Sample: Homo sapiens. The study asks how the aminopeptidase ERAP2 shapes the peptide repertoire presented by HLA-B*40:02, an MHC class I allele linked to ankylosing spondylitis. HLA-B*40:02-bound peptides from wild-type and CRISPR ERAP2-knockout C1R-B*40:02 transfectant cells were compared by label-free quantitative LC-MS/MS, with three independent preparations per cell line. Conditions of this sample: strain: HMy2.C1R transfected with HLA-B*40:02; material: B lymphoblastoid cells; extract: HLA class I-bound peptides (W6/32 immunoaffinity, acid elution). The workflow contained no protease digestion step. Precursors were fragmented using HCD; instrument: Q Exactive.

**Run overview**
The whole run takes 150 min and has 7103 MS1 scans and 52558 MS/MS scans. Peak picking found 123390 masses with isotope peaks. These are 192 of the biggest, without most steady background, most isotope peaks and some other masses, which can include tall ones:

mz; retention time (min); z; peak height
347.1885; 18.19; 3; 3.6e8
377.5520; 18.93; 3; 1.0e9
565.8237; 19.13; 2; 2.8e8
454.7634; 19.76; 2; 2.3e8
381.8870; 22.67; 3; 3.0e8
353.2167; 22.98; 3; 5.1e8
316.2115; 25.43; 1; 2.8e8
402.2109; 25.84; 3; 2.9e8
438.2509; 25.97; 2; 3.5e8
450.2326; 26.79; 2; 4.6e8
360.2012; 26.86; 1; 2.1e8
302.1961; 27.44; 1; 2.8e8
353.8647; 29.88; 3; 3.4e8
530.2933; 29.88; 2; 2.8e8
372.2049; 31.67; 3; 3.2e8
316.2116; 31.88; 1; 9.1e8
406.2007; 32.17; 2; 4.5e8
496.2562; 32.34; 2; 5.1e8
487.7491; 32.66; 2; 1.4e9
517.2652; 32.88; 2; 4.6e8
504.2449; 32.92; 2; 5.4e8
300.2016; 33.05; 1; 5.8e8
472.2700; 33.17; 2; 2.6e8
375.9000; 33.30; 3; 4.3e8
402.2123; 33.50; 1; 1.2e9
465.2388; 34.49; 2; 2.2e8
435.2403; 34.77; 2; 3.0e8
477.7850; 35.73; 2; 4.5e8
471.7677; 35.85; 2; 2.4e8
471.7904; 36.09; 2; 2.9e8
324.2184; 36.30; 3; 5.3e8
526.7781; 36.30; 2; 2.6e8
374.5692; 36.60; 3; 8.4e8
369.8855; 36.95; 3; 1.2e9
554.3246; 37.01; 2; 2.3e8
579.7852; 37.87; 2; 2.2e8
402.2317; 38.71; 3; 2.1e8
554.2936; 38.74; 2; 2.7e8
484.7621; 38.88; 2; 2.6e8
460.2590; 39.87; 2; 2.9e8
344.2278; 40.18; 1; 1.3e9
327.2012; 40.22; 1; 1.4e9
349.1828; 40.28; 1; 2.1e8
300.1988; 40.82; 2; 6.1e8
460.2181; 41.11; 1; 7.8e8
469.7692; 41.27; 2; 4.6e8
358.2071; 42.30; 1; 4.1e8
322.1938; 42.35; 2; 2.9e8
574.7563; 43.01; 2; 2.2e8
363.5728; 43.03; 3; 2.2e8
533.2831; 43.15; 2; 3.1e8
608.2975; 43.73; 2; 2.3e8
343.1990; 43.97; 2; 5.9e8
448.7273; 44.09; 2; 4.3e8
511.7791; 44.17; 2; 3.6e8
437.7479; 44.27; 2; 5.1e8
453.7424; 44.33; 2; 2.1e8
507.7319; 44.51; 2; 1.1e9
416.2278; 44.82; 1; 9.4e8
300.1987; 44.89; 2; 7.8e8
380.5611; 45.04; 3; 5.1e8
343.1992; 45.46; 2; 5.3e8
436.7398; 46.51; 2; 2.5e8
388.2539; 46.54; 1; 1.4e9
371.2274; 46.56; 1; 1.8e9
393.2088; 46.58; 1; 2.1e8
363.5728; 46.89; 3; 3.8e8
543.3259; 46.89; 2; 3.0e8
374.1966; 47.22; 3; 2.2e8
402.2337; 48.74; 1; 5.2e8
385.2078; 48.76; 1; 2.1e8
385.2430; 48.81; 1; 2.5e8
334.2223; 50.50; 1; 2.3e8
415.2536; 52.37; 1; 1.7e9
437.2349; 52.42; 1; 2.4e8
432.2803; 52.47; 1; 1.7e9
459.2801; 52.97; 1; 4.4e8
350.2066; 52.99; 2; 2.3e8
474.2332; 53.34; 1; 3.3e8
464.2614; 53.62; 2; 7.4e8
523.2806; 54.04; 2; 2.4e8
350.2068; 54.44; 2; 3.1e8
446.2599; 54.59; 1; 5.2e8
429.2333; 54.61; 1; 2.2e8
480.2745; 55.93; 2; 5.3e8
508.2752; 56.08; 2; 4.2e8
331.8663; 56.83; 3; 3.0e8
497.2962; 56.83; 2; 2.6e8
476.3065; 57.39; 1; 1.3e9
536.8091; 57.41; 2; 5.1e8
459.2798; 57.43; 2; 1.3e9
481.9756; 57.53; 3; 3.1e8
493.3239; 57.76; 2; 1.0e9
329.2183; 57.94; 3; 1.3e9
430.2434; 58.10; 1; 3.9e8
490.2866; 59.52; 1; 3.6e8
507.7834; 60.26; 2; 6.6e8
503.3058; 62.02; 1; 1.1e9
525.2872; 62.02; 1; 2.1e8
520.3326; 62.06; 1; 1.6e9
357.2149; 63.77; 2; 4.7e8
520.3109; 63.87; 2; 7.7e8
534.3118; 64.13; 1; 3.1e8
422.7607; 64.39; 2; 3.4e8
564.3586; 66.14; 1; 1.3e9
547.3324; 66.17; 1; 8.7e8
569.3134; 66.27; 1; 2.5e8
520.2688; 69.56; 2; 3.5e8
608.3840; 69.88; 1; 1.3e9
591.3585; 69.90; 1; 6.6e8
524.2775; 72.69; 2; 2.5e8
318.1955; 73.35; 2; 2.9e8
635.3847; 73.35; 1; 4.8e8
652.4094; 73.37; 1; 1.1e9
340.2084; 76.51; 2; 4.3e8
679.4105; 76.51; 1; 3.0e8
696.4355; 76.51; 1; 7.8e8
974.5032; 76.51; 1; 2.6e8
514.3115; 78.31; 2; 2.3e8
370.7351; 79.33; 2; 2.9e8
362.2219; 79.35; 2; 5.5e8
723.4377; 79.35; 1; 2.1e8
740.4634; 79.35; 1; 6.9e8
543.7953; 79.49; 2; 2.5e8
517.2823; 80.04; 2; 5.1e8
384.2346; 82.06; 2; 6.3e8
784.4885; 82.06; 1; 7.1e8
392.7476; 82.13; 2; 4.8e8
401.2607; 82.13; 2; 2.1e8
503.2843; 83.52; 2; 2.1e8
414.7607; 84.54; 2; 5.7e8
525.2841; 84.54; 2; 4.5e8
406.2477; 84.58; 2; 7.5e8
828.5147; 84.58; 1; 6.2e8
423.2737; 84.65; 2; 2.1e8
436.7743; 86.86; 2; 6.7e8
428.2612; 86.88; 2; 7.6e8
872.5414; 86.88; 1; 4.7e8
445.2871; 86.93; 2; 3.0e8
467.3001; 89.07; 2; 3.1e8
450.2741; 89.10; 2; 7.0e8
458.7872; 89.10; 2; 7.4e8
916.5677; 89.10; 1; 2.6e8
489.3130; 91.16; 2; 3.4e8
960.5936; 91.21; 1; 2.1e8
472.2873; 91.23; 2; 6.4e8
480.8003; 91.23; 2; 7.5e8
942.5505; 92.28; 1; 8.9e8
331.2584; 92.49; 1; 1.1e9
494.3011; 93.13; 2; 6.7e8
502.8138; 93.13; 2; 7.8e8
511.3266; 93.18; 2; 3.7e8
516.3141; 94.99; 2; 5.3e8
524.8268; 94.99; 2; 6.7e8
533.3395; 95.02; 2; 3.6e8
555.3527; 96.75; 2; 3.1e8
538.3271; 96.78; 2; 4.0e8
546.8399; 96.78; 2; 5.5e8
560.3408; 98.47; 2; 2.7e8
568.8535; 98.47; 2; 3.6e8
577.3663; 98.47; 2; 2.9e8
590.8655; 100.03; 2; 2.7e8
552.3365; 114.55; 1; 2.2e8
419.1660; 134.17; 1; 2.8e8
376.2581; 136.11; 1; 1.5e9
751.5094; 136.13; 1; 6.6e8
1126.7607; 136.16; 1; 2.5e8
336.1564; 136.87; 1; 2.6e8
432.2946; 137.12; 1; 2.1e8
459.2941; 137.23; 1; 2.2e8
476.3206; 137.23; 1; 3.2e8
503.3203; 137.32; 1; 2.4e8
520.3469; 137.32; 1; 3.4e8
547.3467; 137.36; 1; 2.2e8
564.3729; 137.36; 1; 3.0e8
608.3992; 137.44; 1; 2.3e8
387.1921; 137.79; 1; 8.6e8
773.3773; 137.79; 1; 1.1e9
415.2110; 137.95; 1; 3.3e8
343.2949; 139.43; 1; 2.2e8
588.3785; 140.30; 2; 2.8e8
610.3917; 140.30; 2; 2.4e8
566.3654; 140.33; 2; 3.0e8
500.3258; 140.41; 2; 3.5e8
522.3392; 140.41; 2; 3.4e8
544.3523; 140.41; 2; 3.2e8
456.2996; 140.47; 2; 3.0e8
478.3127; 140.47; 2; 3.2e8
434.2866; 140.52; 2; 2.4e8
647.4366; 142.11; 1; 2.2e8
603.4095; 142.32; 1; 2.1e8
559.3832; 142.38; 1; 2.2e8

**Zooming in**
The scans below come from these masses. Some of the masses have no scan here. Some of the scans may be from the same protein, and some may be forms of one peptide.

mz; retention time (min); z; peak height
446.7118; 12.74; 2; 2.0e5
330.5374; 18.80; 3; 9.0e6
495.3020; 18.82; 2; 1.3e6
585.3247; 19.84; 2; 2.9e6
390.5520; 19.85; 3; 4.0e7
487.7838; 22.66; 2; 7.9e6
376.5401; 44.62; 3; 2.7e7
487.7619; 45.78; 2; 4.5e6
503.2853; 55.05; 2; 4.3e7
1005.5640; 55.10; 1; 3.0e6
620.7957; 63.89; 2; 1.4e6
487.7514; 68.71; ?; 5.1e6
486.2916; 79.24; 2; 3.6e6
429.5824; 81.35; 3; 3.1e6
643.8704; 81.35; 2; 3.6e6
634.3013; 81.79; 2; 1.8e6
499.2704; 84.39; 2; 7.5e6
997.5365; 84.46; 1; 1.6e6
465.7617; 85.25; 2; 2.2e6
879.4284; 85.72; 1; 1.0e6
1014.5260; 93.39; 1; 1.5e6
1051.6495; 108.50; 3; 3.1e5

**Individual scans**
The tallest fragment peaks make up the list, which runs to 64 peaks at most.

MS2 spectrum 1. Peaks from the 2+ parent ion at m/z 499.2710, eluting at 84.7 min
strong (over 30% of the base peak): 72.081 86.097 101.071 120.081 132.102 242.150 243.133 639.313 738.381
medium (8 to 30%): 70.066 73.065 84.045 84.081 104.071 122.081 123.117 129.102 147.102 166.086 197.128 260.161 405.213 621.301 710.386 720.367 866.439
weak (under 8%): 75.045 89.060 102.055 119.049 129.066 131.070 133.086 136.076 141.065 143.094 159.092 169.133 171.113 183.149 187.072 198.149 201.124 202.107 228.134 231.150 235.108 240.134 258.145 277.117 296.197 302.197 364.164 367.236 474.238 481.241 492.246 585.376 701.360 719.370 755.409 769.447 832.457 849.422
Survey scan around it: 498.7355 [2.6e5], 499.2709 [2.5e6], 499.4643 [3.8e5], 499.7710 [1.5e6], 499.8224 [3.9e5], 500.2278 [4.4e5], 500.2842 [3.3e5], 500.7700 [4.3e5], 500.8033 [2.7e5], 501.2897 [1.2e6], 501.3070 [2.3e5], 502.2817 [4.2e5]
ID: KEFSFVQL, almost certain
Source protein: Argininosuccinate lyase (ASL, P04424)
Fragment annotation: immonium V 72.081, immonium E-H2O 84.045, immonium K-NH3 84.081, immonium L/I 86.097, immonium Q 101.071, immonium E 102.055, immonium F 120.081, y_1 132.102, internal VQ 228.134, internal FS 235.108, b_2-H2O 240.134, y_2-H2O 242.150, y_2-NH3 243.133, b_2 258.145, y_2 260.161, internal EF 277.117, b_3 405.213, b_4-H2O 474.238, internal FSFV 481.241, b_4 492.246, b_5-H2O 621.301, b_5 639.313, a_6 710.386, b_6-H2O 720.367, b_6 738.381, b_7-NH3 849.422, b_7 866.439

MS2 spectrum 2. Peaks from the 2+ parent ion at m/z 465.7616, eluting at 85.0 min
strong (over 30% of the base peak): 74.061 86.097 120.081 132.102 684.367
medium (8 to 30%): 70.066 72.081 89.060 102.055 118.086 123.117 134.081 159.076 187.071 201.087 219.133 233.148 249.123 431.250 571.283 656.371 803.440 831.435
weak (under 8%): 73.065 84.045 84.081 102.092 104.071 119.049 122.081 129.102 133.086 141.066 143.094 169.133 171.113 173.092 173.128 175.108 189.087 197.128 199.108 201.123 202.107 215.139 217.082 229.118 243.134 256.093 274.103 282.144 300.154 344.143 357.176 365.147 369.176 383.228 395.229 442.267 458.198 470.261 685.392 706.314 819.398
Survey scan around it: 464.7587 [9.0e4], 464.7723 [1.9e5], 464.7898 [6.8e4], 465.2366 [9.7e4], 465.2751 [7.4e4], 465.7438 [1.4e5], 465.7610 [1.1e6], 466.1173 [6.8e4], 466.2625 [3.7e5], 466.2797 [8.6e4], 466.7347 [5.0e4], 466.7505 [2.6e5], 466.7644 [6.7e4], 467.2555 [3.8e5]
ID: GESILPTTL, highly likely; AEVGIIESI, less likely
More than one peptide fits the precursor and some of the fragments.
Source protein: Solute carrier family 2, facilitated glucose transporter member 1 (SLC2A1, P11166)
Fragment annotation (best match): immonium P 70.066, immonium T 74.061, immonium E-H2O 84.045, immonium L/I 86.097, immonium E 102.055, y_1 132.102, a_2 159.076, b_2 187.071, y_2-H2O 215.139, y_2 233.148, b_3-H2O 256.093, b_3 274.103, internal PTT-H2O 282.144, internal PTT 300.154, b_4-H2O 369.176, y_4 431.250

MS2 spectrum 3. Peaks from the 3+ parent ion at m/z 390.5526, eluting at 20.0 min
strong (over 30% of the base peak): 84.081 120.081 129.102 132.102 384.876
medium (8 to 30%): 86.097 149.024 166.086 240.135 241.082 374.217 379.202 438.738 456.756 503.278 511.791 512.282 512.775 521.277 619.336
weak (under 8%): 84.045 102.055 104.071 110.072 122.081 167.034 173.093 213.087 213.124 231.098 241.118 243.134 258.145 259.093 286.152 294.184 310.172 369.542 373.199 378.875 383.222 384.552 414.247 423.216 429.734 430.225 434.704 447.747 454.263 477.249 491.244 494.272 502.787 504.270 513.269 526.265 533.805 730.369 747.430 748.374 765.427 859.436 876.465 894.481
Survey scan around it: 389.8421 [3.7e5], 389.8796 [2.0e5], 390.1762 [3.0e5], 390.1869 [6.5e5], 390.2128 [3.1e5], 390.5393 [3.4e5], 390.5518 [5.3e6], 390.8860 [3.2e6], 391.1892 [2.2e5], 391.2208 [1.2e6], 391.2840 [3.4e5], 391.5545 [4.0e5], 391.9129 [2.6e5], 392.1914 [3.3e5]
ID: KEHRPVEKF, almost certain
Source protein: Mitotic spindle assembly checkpoint protein MAD2B (MAD2L2, Q9UI95)
Fragment annotation: immonium E-H2O 84.045, immonium K-NH3 84.081, immonium E 102.055, immonium H 110.072, immonium F 120.081, y_1 166.086, b_2-H2O 240.135, b_2-NH3 241.118, b_2 258.145, y_2 294.184, y_5²⁺ 310.172, b_6²⁺ 374.217, prec-H2O³⁺ 384.552, prec-NH3³⁺ 384.876, y_3 423.216, b_7-H2O²⁺ 429.734, b_7-NH3²⁺ 430.225, b_7²⁺ 438.738, y_7-H2O²⁺ 447.747, internal PVEK 454.263, y_7²⁺ 456.756, b_8-NH3²⁺ 494.272, b_8²⁺ 502.787, y_8-H2O²⁺ 512.282, y_8²⁺ 521.277, y_5 619.336, b_6 747.430, b_7-NH3 859.436, b_7 876.465, y_7-H2O 894.481

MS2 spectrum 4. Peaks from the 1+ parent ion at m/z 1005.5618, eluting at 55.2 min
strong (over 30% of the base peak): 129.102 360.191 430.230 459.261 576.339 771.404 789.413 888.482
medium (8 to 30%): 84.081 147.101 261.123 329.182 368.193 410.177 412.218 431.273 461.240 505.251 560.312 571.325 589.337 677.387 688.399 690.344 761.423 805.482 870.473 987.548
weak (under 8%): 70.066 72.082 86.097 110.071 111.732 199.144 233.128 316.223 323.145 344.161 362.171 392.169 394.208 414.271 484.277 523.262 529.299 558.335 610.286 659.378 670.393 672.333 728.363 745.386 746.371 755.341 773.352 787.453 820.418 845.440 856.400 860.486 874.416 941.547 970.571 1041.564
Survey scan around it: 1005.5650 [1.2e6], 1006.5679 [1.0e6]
ID: AEKTPYVVV, almost certain
Source protein: Dynein axonemal heavy chain 17 (DNAH17, Q9UFH2)
Fragment annotation: immonium P 70.066, immonium V 72.082, immonium K-NH3 84.081, y_2-H2O 199.144, internal PY-CO 233.128, internal PY 261.123, y_3 316.223, b_3 329.182, internal TPY-H2O 344.161, internal PYV 360.191, internal TPY 362.171, b_4-H2O 412.218, b_4 430.230, internal PYVV 459.261, internal TPYV 461.240, y_5 576.339, y_6-H2O 659.378, b_6-H2O 672.333, y_6 677.387, b_6 690.344, a_7 761.423, b_7-H2O 771.404, b_7 789.413, y_7 805.482, a_8 860.486, b_8-H2O 870.473, b_8 888.482, prec-H2O 987.548

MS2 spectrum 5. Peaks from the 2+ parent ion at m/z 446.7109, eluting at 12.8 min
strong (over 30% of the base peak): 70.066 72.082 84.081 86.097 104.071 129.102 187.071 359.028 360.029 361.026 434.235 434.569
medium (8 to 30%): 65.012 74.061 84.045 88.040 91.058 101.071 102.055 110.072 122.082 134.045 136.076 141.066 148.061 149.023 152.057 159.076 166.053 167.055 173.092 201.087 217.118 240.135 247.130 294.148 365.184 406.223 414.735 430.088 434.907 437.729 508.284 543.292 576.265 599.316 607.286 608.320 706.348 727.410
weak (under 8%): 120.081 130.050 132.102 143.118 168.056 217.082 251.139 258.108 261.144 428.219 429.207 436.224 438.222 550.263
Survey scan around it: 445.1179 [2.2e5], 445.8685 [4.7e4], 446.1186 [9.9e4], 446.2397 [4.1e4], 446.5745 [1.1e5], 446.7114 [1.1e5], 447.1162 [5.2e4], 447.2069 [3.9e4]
ID: GEVGNAAKM(+15.99), highly likely
Source protein: Cytokine-like nuclear factor N-PAC (GLYR1, Q49A26)
Fragment annotation: immonium V 72.082, immonium E-H2O 84.045, immonium K-NH3 84.081, immonium E 102.055, a_2 159.076, y_1 166.053, b_2 187.071, y_2 294.148, y_3 365.184, y_4 436.224, y_5 550.263, y_6 607.286, y_7 706.348

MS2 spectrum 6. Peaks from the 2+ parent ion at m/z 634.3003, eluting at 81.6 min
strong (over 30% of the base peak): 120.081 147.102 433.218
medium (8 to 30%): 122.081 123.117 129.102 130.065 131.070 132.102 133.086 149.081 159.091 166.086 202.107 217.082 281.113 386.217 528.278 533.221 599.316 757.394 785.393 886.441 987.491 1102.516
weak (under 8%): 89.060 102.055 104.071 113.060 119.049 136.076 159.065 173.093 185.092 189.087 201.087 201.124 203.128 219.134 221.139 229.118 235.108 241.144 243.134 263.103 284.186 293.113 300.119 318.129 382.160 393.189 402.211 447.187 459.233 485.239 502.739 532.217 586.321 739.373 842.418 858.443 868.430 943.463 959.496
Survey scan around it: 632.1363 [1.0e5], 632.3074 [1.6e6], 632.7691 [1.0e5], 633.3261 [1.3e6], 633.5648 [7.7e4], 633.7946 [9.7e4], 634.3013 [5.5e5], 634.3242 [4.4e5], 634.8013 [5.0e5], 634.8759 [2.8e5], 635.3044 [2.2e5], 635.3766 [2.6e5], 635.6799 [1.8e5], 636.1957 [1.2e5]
ID: RELEAWTTDF, almost certain
Source protein: Dynein axonemal heavy chain 17 (DNAH17, Q9UFH2)
Fragment annotation: immonium E 102.055, immonium F 120.081, immonium W 159.091, y_1 166.086, y_2-H2O 263.103, y_2 281.113, internal TTD-H2O 300.119, internal TTD 318.129, y_3 382.160, b_8-H2O²⁺ 485.239, b_4 528.278, b_5 599.316, a_6 757.394, b_6 785.393, a_7 858.443, b_7-H2O 868.430, b_7 886.441, a_8 959.496, b_8 987.491, b_9 1102.516

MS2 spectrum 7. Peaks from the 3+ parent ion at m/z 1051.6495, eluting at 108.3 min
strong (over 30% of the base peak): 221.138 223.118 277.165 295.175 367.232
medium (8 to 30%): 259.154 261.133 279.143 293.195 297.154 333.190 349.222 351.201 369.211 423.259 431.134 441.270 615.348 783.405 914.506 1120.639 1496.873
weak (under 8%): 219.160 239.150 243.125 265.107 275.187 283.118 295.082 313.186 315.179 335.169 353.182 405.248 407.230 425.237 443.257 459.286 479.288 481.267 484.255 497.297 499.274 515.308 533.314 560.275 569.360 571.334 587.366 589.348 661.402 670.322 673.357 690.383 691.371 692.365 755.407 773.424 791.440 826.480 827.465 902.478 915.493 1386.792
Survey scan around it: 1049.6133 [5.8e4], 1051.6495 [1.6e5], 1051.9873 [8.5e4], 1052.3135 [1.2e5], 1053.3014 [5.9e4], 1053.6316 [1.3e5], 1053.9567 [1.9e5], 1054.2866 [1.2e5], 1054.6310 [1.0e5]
ID: no reliable match

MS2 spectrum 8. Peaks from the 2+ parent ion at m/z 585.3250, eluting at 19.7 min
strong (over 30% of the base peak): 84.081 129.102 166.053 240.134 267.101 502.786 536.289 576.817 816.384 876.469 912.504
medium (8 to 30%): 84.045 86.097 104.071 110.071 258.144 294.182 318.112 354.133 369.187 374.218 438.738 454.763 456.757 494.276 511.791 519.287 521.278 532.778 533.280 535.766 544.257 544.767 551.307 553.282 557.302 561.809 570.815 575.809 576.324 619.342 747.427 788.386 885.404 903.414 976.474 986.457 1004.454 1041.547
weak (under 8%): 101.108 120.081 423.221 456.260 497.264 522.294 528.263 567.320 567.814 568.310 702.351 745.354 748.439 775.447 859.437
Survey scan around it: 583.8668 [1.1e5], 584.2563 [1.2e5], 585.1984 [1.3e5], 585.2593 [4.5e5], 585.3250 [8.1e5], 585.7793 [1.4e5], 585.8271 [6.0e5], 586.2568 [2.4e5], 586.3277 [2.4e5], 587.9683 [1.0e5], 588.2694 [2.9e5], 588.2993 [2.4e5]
The same neutral mass as scan 3, at another charge and at about the same time. Recurring here: scan 3's b_7, b_7²⁺, b_8²⁺, y_2, y_3, y_5, y_7²⁺ and y_8²⁺.
ID: KEHRPVEKF, almost certain
Source protein: Mitotic spindle assembly checkpoint protein MAD2B (MAD2L2, Q9UI95)
Fragment annotation: immonium E-H2O 84.045, immonium K-NH3 84.081, a_1 101.108, immonium H 110.071, immonium F 120.081, b_2-H2O 240.134, b_2 258.144, y_2 294.182, b_6²⁺ 374.218, y_3 423.221, b_7²⁺ 438.738, y_7²⁺ 456.757, b_8-NH3²⁺ 494.276, b_8²⁺ 502.786, y_8²⁺ 521.278, y_4 522.294, b_4 551.307, prec-H2O²⁺ 576.324, prec-NH3²⁺ 576.817, y_5 619.342, b_6 747.427, y_6 775.447, b_7-NH3 859.437, b_7 876.469, y_7 912.504, y_8 1041.547

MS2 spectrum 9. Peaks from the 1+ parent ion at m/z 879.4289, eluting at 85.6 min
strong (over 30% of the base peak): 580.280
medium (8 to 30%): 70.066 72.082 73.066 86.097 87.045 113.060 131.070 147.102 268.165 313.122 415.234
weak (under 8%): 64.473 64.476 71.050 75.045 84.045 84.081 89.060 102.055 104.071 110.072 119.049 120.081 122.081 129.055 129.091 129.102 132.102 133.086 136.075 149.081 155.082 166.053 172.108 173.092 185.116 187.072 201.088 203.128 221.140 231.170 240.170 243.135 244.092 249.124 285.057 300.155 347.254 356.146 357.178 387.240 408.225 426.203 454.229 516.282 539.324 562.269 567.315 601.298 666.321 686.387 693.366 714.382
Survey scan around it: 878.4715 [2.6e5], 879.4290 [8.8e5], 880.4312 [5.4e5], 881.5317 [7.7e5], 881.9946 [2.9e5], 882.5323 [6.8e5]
ID: GEIPGLFM(+15.99), almost certain
Source protein: Dynein axonemal heavy chain 17 (DNAH17, Q9UFH2)
Fragment annotation: immonium P 70.066, immonium E-H2O 84.045, immonium L/I 86.097, immonium E 102.055, immonium F 120.081, internal PG 155.082, y_1 166.053, b_2 187.072, internal EI 243.135, y_2-CH4SO 249.124, internal IPG 268.165, b_3 300.155, y_2 313.122, internal PGLF 415.234, y_3 426.203, b_5 454.229, y_5-CH4SO 516.282, b_6 567.315, y_5 580.280, a_7 686.387, y_6 693.366, b_7 714.382

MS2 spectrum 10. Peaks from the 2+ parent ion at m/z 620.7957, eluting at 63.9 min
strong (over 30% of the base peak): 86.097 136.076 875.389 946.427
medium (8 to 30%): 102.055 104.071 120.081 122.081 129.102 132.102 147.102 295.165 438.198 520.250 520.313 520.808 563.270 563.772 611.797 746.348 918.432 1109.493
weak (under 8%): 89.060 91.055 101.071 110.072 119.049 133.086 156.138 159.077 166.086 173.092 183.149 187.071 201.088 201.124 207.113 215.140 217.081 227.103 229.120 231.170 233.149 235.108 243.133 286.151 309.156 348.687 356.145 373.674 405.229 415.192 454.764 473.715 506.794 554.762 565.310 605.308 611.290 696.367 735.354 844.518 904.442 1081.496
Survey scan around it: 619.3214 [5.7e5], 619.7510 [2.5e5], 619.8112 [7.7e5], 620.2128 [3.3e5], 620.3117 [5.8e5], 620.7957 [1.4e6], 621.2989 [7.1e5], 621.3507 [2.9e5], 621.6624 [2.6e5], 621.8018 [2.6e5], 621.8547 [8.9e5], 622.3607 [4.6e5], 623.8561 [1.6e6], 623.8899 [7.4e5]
ID: REAYPEEAYI, almost certain
Source protein: ATP-citrate synthase (ACLY, P53396)
Fragment annotation: immonium L/I 86.097, immonium E 102.055, y_1 132.102, immonium Y 136.076, internal EA-CO 173.092, internal EA 201.088, internal AY-CO 207.113, internal PE 227.103, internal AY 235.108, b_2 286.151, y_2 295.165, b_5²⁺ 309.156, internal PEE 356.145, b_6²⁺ 373.674, b_7²⁺ 438.198, b_8²⁺ 473.715, b_4 520.250, b_6 746.348, b_7 875.389, a_8 918.432, b_8 946.427, a_9 1081.496, b_9 1109.493

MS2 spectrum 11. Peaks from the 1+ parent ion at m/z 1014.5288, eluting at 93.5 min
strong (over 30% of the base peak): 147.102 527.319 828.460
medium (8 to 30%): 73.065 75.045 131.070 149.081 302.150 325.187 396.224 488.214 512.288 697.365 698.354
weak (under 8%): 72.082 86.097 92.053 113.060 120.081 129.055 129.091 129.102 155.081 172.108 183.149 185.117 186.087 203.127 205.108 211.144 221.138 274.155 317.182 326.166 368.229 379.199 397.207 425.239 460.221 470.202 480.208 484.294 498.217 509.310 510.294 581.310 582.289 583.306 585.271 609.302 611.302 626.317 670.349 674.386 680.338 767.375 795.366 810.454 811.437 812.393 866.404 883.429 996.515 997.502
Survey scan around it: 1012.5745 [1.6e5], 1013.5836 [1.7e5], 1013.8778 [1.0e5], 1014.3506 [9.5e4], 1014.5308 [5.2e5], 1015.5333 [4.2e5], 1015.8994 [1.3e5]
ID: GEPGFPLNAI, almost certain
Source protein: Actin-related protein 2/3 complex subunit 3 (ARPC3, O15145)
Fragment annotation: immonium L/I 86.097, immonium F 120.081, internal PG 155.081, internal PL-CO 183.149, internal NA 186.087, internal PL 211.144, internal PGF 302.150, y_3 317.182, internal PLN 325.187, internal PLNA 396.224, a_5 460.221, b_5-H2O 470.202, b_5 488.214, y_5-NH3 510.294, internal PGFPL 512.288, y_5 527.319, b_6 585.271, y_6 674.386, b_7-H2O 680.338, b_7 698.354, b_8-NH3 795.366, y_8-NH3 811.437, b_8 812.393, y_8 828.460, b_9-NH3 866.404, b_9 883.429, prec-H2O 996.515, prec-NH3 997.502

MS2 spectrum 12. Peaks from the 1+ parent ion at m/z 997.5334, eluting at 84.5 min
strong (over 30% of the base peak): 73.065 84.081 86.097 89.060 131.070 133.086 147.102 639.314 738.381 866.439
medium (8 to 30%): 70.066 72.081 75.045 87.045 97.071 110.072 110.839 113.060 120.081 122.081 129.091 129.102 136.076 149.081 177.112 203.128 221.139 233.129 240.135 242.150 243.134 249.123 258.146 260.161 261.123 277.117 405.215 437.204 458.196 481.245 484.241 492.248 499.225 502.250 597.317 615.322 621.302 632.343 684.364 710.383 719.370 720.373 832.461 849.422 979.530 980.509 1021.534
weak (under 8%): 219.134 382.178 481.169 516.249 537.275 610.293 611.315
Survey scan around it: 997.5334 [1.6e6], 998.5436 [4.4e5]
The same neutral mass as scan 1, in a different charge state and at about the same time. Recurring here: scan 1's b_2, b_3, b_4, b_5, b_6, b_7 and y_2.
ID: KEFSFVQL, almost certain
Source protein: Argininosuccinate lyase (ASL, P04424)
Fragment annotation: immonium V 72.081, immonium K-NH3 84.081, immonium L/I 86.097, immonium F 120.081, y_2-H2O 242.150, b_2 258.146, y_2 260.161, internal FSF 382.178, b_3 405.215, internal FSFV 481.245, b_4 492.248, b_5-H2O 621.302, b_5 639.314, a_6 710.383, b_6-H2O 720.373, b_6 738.381, b_7-NH3 849.422, b_7 866.439, prec-H2O 979.530, prec-NH3 980.509

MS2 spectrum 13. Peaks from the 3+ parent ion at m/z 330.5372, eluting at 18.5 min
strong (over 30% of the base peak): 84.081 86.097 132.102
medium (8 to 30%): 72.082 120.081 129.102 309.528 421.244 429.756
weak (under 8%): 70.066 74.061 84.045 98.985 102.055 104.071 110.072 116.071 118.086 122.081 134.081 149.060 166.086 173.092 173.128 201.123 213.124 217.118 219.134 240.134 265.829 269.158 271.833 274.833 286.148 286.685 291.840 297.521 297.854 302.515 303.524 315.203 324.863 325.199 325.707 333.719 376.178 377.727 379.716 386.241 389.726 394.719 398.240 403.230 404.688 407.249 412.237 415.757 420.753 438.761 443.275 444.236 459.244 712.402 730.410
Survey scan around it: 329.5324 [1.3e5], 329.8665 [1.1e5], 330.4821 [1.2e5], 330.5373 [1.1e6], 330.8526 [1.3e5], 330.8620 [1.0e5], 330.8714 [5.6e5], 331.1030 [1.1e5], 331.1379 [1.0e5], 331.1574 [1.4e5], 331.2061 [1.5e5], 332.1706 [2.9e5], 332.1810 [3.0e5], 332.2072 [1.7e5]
ID: KEKGKISSL, highly likely
Source protein: Exocyst complex component 4 (EXOC4, Q96A65)
Fragment annotation: immonium E-H2O 84.045, immonium K-NH3 84.081, immonium L/I 86.097, immonium E 102.055, y_1 132.102, y_2-H2O 201.123, y_2 219.134, b_2-H2O 240.134, prec-NH3³⁺ 324.863, prec-NH3³⁺+i 325.199, b_6-H2O²⁺ 333.719, b_7-NH3²⁺ 377.727, b_3 386.241, b_8-H2O²⁺ 420.753, b_8-NH3²⁺ 421.244, b_8²⁺ 429.756

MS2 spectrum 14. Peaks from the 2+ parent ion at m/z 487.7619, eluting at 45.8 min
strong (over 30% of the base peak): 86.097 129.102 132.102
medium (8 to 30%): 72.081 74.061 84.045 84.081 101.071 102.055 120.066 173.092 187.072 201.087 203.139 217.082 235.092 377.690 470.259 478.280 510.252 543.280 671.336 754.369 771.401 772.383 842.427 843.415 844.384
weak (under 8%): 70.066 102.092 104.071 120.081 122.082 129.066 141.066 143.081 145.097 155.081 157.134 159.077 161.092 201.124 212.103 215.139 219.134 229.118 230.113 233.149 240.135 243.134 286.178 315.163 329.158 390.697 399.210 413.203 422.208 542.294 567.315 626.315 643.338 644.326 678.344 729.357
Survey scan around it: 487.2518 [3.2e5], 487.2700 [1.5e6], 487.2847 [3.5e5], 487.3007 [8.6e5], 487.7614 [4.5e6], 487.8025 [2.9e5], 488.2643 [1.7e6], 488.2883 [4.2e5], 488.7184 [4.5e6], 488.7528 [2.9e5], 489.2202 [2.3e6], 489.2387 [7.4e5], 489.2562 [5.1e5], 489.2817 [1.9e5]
ID: GEKDIQTAL, almost certain
Source protein: Putative protein PLEKHA9 (PLEKHA8P1, O95397) (or a close relative)
Fragment annotation: immonium T 74.061, immonium E-H2O 84.045, immonium K-NH3 84.081, immonium L/I 86.097, immonium Q 101.071, immonium E 102.055, y_1 132.102, a_2 159.077, b_2 187.072, y_2 203.139, y_3-H2O 286.178, b_3 315.163, b_7-H2O²⁺ 377.690, b_5 543.280, a_6 643.338, b_6 671.336, b_7-H2O 754.369, b_7 772.383, b_8 843.415

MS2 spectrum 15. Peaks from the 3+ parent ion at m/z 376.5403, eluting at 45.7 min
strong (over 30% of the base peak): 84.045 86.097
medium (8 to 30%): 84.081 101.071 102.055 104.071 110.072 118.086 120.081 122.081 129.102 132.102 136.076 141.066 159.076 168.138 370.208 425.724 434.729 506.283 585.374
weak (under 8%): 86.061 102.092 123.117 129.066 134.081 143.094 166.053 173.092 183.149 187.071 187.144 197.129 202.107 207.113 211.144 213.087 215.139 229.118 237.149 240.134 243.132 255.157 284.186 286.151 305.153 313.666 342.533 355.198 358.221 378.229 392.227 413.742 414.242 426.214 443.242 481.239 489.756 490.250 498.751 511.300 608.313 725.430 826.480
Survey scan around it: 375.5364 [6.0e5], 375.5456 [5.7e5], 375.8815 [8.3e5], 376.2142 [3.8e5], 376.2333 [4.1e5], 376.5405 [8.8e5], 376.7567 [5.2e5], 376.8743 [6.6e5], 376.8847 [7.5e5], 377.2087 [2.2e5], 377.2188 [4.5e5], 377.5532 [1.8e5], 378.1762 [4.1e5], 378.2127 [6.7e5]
ID: KERPDLEQL, almost certain
Source protein: Dynein axonemal heavy chain 17 (DNAH17, Q9UFH2)
Fragment annotation: immonium E-H2O 84.045, immonium K-NH3 84.081, immonium L/I 86.097, immonium Q 101.071, immonium E 102.055, y_1 132.102, b_2-H2O 240.134, y_2-NH3 243.132, b_5-NH3²⁺ 305.153, b_5²⁺ 313.666, b_6²⁺ 370.208, b_3 414.242, b_7-H2O²⁺ 425.724, b_7-NH3²⁺ 426.214, b_7²⁺ 434.729, b_8-H2O²⁺ 489.756, b_8-NH3²⁺ 490.250, b_8²⁺ 498.751, b_4 511.300, b_5-H2O 608.313

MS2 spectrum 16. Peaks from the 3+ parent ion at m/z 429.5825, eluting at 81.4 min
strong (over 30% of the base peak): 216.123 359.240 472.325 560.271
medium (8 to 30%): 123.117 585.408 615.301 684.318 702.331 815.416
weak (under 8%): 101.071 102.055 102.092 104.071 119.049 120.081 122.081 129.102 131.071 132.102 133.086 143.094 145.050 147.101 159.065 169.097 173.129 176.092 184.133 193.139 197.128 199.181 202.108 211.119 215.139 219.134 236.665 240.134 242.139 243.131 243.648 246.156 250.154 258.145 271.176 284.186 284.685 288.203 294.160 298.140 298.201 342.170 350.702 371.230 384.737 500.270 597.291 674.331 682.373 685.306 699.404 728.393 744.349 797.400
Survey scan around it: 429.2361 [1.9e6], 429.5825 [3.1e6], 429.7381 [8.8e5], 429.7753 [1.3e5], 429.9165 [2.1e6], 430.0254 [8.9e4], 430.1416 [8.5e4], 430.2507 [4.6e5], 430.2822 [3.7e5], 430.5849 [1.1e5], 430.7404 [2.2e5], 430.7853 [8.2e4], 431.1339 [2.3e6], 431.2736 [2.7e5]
ID: KELEDSLLARL, almost certain
Source protein: Dynein axonemal heavy chain 17 (DNAH17, Q9UFH2)
Fragment annotation: immonium E 102.055, y_1 132.102, y_4²⁺ 236.665, b_2-H2O 240.134, b_2 258.145, y_2-NH3 271.176, y_2 288.203, y_3 359.240, b_3 371.230, y_4 472.325, b_4 500.270, y_5 585.408, b_5-H2O 597.291, b_5 615.301, b_6-H2O 684.318, b_6-NH3 685.306, b_6 702.331, b_7-H2O 797.400, b_7 815.416

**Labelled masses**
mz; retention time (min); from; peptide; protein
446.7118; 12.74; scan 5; GEVGNAAKM(+15.99); GLYR1
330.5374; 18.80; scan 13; KEKGKISSL; EXOC4
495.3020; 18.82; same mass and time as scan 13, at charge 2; KEKGKISSL; EXOC4
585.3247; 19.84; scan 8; KEHRPVEKF; MAD2L2
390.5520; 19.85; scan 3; KEHRPVEKF; MAD2L2
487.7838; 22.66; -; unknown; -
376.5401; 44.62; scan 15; KERPDLEQL; DNAH17
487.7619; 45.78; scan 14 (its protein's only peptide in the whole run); GEKDIQTAL; PLEKHA8P1 (or a close relative) (rests on one peptide)
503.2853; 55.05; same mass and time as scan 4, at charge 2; AEKTPYVVV; DNAH17
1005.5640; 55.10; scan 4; AEKTPYVVV; DNAH17
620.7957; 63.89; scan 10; REAYPEEAYI; ACLY
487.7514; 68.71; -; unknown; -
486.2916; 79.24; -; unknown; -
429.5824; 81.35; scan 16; KELEDSLLARL; DNAH17
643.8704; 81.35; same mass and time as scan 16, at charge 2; KELEDSLLARL; DNAH17
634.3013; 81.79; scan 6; RELEAWTTDF; DNAH17
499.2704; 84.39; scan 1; KEFSFVQL; ASL
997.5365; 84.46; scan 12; KEFSFVQL; ASL
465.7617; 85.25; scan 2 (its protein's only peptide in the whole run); GESILPTTL; SLC2A1 (rests on one peptide)
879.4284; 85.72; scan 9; GEIPGLFM(+15.99); DNAH17
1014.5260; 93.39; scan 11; GEPGFPLNAI; ARPC3
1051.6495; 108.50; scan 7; unknown; -

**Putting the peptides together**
- Scans 4, 6, 9, 15 and 16: 5 peptides of Dynein axonemal heavy chain 17 (DNAH17, Q9UFH2). These scans cover residues 2879-2886, 3569-3577, 3593-3603, 4222-4230 and 4305-4314 of its 4462 residues.